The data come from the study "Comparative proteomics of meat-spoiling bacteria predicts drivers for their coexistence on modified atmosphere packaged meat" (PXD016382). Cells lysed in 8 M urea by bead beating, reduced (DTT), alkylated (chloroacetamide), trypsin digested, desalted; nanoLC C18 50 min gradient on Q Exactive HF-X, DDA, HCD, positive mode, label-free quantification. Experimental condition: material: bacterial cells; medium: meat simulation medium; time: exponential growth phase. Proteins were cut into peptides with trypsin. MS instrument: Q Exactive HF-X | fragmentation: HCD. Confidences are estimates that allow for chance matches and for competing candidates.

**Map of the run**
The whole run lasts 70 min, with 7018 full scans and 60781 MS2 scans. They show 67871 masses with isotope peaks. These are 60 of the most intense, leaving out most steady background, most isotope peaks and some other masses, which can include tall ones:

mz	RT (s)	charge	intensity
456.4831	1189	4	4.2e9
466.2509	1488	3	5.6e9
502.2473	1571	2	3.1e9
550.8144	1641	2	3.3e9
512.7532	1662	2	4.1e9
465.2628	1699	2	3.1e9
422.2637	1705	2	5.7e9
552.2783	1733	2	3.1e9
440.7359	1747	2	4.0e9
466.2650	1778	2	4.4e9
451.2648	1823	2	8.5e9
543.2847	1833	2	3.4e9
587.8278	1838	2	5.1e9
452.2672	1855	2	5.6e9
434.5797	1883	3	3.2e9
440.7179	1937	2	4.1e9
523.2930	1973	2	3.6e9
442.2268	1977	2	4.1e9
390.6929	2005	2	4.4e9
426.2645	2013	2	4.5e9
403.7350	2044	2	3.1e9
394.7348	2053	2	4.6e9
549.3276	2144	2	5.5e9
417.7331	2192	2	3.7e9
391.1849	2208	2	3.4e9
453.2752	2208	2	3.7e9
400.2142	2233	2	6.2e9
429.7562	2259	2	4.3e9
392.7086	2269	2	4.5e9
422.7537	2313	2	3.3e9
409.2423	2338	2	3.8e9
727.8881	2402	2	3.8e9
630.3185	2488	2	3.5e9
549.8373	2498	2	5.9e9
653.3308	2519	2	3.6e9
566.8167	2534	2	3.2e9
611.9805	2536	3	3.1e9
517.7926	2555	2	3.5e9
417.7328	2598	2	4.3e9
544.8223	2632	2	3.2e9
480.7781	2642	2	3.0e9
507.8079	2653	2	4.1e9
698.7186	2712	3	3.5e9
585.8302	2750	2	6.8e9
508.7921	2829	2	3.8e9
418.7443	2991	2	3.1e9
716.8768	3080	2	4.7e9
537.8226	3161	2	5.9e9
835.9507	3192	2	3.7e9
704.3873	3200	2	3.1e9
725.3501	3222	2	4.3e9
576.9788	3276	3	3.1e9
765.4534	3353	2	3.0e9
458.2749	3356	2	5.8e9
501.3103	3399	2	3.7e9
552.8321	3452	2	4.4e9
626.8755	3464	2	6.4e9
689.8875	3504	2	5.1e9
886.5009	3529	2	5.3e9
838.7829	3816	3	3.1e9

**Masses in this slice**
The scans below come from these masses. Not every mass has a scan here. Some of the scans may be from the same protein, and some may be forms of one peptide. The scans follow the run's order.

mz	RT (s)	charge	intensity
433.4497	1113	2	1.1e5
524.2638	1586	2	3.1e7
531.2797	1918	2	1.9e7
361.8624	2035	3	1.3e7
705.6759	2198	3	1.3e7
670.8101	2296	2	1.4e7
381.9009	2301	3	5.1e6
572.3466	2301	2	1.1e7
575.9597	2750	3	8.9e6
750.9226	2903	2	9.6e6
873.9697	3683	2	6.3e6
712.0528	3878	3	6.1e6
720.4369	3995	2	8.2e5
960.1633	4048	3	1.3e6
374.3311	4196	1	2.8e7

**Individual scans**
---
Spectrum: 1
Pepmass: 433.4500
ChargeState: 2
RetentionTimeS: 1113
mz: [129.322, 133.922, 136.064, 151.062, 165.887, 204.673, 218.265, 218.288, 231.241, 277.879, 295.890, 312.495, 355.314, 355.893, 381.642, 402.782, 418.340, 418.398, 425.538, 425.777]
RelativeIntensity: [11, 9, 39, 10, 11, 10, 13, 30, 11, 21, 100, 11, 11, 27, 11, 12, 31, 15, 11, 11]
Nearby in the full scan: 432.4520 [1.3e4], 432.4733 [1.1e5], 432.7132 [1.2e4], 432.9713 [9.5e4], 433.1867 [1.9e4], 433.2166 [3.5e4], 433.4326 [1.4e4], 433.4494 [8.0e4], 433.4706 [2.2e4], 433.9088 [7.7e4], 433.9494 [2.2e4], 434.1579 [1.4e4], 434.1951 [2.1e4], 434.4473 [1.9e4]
Assignments: no ion series assigned
Assignment: no peptide assigned

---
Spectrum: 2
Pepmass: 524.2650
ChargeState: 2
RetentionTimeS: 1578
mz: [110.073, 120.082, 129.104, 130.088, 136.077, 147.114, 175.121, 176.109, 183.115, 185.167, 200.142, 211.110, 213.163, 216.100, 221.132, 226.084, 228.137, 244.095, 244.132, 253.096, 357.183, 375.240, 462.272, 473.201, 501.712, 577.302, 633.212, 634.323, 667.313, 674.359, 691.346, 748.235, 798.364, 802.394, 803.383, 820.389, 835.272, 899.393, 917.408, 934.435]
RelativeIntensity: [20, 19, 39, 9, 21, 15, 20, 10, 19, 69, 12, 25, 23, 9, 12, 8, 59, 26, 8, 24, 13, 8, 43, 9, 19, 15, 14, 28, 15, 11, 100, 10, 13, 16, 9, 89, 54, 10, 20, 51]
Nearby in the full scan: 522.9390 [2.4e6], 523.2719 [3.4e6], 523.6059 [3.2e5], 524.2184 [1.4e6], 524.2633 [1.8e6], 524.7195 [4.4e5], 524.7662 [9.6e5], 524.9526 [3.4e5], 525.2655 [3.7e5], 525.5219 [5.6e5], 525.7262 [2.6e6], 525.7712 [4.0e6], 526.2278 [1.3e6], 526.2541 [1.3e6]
Assignments:
175.12,y1 +R
375.24,y3 +SI
462.27,y4 +S
577.30,y5 +D
634.32,y6 +G
691.35,y7 +G
820.39,y8 +E
934.44,y9 +N
228.14,b2 +IN
357.18,b3 +E
917.41,y9-NH3
211.11,b2-NH3
200.14,a2
216.10,int(NE-CO)
226.08,int(NE-H2O)
244.10,int(NE)
Assignment: INEGGDSSIR
Certainty: firm, 99%

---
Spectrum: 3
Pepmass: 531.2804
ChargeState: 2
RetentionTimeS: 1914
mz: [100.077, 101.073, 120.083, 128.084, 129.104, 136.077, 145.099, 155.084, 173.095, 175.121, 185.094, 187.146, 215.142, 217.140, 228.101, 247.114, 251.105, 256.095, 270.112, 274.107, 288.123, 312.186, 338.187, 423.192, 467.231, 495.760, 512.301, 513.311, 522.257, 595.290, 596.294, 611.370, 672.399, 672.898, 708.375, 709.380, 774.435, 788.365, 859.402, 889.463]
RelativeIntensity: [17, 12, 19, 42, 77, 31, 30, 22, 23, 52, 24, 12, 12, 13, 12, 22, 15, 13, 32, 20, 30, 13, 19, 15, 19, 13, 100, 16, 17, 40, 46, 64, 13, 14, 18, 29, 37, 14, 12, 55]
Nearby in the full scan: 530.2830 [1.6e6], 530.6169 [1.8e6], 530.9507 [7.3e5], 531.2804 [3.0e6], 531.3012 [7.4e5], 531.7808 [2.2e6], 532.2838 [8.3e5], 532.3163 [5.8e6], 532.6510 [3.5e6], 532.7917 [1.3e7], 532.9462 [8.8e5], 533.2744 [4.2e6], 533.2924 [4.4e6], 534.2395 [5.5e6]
Assignments:
175.12,y1 +R
512.30,y4 +SIH
611.37,y5 +V
774.44,y6 +Y
889.46,y7 +D
495.76,y8++ +T
173.10,b2 +AT
288.12,b3 +D
155.08,b2-H2O
270.11,b3-H2O
145.10,a2
338.19,int(SIH)
136.08,immonium Y
Assignment: ATDYVSIHR
Certainty: firm, 99%

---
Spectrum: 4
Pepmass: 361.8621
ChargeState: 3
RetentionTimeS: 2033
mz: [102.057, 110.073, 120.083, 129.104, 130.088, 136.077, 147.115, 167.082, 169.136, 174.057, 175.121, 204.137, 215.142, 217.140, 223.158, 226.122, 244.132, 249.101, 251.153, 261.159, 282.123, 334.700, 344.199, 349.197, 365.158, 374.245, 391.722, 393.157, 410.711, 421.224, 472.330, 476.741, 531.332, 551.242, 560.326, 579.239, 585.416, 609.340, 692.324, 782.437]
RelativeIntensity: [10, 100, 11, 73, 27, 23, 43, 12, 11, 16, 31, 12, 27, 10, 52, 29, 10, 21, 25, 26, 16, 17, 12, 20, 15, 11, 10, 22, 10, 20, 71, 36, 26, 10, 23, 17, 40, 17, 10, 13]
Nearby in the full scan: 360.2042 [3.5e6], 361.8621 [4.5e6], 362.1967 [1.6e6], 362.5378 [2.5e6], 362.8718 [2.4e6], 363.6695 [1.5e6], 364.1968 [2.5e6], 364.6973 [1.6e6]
Assignments:
147.12,y1 +K
261.16,y2 +N
374.25,y3 +L
560.33,y4 +W
349.20,y5++ +H
421.22,y7++ +SG
129.10,y1-H2O
130.09,y1-NH3
244.13,y2-NH3
476.74,y8-H2O++
692.32,b6-H2O
215.14,a2
282.12,int(SGH)
102.06,immonium E
110.07,immonium H
Assignment: IESGHWLNK
Certainty: firm, 99%

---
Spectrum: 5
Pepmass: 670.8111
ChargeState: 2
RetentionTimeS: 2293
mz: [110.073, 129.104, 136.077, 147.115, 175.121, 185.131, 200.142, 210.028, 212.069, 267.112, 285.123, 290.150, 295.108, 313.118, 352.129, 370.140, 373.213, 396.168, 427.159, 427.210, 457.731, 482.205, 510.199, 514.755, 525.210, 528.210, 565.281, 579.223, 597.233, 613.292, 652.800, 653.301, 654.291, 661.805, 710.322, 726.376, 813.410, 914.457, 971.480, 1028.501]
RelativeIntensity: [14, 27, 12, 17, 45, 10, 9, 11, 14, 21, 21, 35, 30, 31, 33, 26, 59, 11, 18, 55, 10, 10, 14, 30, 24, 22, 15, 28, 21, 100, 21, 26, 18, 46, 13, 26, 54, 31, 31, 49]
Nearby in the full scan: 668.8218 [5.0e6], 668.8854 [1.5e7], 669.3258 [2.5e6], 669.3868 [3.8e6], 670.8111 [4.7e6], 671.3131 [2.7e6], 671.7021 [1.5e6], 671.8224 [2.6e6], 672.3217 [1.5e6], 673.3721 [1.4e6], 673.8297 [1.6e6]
Assignments: no ion series assigned
Assignment: not identified

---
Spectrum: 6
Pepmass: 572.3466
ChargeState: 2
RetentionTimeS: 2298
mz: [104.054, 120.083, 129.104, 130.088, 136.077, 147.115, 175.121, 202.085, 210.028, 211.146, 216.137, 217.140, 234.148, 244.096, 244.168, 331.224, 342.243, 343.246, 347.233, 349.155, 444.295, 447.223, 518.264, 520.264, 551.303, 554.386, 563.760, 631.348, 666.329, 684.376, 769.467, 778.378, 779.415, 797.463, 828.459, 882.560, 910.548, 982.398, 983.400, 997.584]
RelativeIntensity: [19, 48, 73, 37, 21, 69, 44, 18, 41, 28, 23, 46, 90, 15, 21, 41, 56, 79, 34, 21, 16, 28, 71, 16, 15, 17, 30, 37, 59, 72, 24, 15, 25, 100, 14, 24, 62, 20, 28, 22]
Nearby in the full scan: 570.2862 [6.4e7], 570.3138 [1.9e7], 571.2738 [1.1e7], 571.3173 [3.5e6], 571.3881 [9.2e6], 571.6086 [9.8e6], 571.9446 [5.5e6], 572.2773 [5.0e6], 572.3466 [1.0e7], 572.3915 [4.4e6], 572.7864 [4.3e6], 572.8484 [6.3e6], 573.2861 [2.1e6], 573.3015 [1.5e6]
Assignments:
147.12,y1 +K
234.15,y2 +S
347.23,y3 +L
684.38,b6
797.46,b7 +I
910.55,b8 +L
997.58,b9 +S
129.10,y1-H2O
130.09,y1-NH3
216.14,y2-H2O
769.47,a7
Assignment: LRDEGIILSK
Certainty: good, 90%

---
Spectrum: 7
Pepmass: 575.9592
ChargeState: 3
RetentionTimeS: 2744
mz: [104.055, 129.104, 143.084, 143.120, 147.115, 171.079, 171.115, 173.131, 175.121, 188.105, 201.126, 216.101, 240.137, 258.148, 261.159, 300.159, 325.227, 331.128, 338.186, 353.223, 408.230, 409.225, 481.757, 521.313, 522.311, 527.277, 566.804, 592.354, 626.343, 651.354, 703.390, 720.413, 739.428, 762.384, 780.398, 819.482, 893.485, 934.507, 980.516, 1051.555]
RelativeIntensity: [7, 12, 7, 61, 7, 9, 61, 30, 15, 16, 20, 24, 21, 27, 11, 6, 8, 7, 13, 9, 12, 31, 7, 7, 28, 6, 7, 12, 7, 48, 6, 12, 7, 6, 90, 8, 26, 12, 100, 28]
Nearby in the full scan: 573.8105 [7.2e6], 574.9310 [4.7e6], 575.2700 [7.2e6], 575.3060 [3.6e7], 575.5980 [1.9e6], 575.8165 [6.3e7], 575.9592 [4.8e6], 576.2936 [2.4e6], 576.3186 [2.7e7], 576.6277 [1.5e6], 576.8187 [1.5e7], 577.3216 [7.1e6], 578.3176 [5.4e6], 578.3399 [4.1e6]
Assignments:
175.12,y1 +R
201.13,a2
104.06,immonium M
Assignment: IDTHPENMAMQAVIR
Certainty: tentative, 60%

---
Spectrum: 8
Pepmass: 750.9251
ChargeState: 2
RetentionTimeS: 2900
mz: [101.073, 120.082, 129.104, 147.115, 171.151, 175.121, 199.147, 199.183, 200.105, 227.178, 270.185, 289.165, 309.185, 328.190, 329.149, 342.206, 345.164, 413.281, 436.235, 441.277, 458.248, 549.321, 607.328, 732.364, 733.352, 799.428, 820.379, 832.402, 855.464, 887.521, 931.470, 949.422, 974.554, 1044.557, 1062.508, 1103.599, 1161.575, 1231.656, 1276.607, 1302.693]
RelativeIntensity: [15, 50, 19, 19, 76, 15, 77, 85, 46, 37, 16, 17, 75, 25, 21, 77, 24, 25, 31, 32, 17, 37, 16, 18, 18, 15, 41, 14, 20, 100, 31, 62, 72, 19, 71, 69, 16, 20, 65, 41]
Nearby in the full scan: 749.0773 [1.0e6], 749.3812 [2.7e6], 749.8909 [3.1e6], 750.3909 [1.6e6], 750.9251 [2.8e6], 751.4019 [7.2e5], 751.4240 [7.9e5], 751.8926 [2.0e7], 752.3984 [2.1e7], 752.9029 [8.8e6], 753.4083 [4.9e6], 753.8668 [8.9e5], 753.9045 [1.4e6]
Assignments:
175.12,y1 +R
289.17,y2 +N
436.24,y3 +F
549.32,y4 +L
887.52,y7 +PQI
974.55,y8 +S
1103.60,y9 +E
1231.66,y10 +Q
1302.69,y11 +A
199.15,b2 +VV
270.19,b3 +A
607.33,y10-H2O++
171.15,a2
199.18,int(IL-CO)
200.11,int(AQ)
227.18,int(IL)
329.15,int(AQE)
101.07,immonium Q
120.08,immonium F
Assignment: VVAQESPQILFNR
Certainty: firm, 99%

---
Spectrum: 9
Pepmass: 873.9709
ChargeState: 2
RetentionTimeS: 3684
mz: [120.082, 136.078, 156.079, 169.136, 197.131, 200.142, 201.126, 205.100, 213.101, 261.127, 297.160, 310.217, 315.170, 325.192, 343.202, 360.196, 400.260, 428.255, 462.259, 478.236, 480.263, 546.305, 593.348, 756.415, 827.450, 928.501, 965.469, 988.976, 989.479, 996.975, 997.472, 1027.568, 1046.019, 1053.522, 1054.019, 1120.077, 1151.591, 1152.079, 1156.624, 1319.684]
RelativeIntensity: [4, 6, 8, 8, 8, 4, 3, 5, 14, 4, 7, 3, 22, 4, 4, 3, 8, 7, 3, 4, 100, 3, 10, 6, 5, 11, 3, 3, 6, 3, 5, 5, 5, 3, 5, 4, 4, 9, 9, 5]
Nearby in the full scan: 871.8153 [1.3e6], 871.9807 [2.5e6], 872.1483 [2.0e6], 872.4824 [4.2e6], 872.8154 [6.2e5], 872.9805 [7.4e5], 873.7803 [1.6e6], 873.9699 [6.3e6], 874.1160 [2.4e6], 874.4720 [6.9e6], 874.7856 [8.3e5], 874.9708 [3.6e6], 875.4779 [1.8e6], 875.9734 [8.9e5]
Assignments:
156.08,y1 +H
213.10,y2 +G
480.26,y5 +PGI
593.35,y6 +I
756.42,y7 +Y
827.45,y8 +A
928.50,y9 +T
1027.57,y10 +V
1156.62,y11 +E
1319.68,y12 +Y
201.13,b2 +LS
315.17,b3 +N
428.26,b4 +L
297.16,b3-H2O
400.26,a4
325.19,int(PGIG)
478.24,int(SNLY)
136.08,immonium Y
Assignment: LSNLYEVTAYIPGIGH
Certainty: firm, 99%

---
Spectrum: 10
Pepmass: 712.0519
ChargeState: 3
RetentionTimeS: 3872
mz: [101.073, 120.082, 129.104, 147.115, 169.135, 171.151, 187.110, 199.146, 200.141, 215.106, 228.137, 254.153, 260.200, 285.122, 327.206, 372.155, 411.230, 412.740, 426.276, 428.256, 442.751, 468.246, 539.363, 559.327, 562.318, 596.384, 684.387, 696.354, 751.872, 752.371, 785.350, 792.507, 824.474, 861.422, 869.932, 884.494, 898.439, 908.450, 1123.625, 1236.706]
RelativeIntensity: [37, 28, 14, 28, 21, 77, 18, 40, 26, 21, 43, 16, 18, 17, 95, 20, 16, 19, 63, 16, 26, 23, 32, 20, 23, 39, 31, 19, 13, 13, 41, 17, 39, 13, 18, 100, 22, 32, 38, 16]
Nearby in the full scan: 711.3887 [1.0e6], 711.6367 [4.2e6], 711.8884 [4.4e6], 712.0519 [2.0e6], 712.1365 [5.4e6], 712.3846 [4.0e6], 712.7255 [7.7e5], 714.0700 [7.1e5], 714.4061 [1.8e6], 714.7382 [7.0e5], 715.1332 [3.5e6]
Assignments:
285.12,y2 +HE
372.16,y3 +S
785.35,y7
898.44,y8 +I
824.47,b7
412.74,b7++
1123.63,b10 +LAD
562.32,b10++
1236.71,b11 +L
Assignment: RPLTLNELADLINAEVSHE
Certainty: good, 90%

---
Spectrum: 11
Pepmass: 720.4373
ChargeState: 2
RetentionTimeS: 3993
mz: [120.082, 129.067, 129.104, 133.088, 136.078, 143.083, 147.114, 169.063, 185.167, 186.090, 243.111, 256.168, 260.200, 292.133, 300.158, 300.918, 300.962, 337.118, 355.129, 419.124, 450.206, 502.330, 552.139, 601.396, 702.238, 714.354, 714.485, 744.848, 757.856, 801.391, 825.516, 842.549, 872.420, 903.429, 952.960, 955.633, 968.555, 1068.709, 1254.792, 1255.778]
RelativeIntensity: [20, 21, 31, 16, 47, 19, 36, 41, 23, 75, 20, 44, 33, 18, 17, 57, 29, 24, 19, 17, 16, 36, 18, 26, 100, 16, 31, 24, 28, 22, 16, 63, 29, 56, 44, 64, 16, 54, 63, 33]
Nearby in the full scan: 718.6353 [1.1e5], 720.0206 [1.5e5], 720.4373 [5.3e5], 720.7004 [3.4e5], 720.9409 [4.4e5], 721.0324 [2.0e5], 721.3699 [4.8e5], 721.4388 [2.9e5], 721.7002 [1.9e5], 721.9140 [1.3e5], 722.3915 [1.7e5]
Assignments:
147.11,y1 +K
260.20,y2 +L
502.33,y4 +LE
601.40,y5 +V
714.49,y6 +L
842.55,y7 +Q
955.63,y8 +L
1068.71,y9 +L
1254.79,y11 +GE
186.09,b2 +GQ
243.11,b3 +G
129.10,y1-H2O
825.52,y7-NH3
169.06,b2-NH3
355.13,b4-NH3
300.16,int(GEL)
Assignment: GQGELLQLVLELK
Certainty: firm, 99%

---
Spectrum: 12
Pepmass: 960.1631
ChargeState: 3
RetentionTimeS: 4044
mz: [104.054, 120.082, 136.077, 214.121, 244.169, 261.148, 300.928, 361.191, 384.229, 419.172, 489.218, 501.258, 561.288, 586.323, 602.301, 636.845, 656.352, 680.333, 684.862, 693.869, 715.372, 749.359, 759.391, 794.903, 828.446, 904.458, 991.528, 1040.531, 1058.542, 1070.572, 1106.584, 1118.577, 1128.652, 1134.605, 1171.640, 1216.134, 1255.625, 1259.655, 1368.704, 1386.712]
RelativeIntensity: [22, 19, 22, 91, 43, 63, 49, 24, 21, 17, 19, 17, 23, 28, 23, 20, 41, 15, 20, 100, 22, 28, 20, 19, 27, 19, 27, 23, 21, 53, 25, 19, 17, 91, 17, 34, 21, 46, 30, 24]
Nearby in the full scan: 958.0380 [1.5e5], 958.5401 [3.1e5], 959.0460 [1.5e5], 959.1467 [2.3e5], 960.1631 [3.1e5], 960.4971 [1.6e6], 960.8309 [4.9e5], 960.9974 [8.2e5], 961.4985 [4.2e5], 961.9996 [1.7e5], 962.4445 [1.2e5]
Assignments:
561.29,y5
904.46,y8 +TLE
1118.58,y10 +DV
1255.63,y11 +H
1368.70,y12 +L
684.86,y12++
991.53,y18++
1070.57,y20++ +GT
1134.61,y22++ +GA
1216.13,y23++ +Y
1259.66,y24++ +S
214.12,b2 +VN
361.19,b3 +F
104.05,immonium M
120.08,immonium F
136.08,immonium Y
Assignment: VNFSYGAGTTLAQSILHDVTLEMPTGR
Certainty: good, 90%
Likely interfering peptide: QAAITTEITEITGGMAALE, 2+, precursor 960.50. Ions: y2 261.15, b4 384.23, b6 586.32, b7 715.37, y8 749.36, b11 1171.64

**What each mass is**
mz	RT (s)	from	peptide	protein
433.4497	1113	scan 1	no label	-
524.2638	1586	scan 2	INEGGDSSIR	GNAT family N-acetyltransferase (A0AB35G138)
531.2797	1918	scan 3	ATDYVSIHR	GNAT family N-acetyltransferase (A0AB35G138)
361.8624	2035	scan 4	IESGHWLNK	GNAT family N-acetyltransferase (A0AB35G138)
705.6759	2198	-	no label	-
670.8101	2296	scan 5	no label	-
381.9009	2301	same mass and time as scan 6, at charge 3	LRDEGIILSK	Energy-coupling factor transporter ATP-binding protein EcfA2 (A0AB35FZR2)
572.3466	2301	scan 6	LRDEGIILSK	Energy-coupling factor transporter ATP-binding protein EcfA2 (A0AB35FZR2)
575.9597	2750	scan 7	IDTHPENMAMQAVIR (uncertain)	GNAT family N-acetyltransferase (A0AB35G138), if the peptide is right
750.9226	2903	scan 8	VVAQESPQILFNR	Energy-coupling factor transporter ATP-binding protein EcfA2 (A0AB35FZR2)
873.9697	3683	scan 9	LSNLYEVTAYIPGIGH	rpsL
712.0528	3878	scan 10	RPLTLNELADLINAEVSHE	Energy-coupling factor transporter ATP-binding protein EcfA2 (A0AB35FZR2)
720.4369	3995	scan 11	GQGELLQLVLELK	Energy-coupling factor transporter ATP-binding protein EcfA2 (A0AB35FZR2)
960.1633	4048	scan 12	VNFSYGAGTTLAQSILHDVTLEMPTGR	Energy-coupling factor transporter ATP-binding protein EcfA2 (A0AB35FZR2)
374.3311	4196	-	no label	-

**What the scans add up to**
- Scans 2, 3 and 4: 3 peptides of GNAT family N-acetyltransferase (KII88_07515, A0AB35G138). These scans cover residues 76-93 and 153-162 of its 170 residues. Scan 7 may belong here too.
- Scans 6, 8, 10, 11 and 12: 5 peptides of Energy-coupling factor transporter ATP-binding protein EcfA2 (KII88_06450, A0AB35FZR2). These scans cover residues 8-34, 180-192, 223-235 and 257-285 of its 285 residues.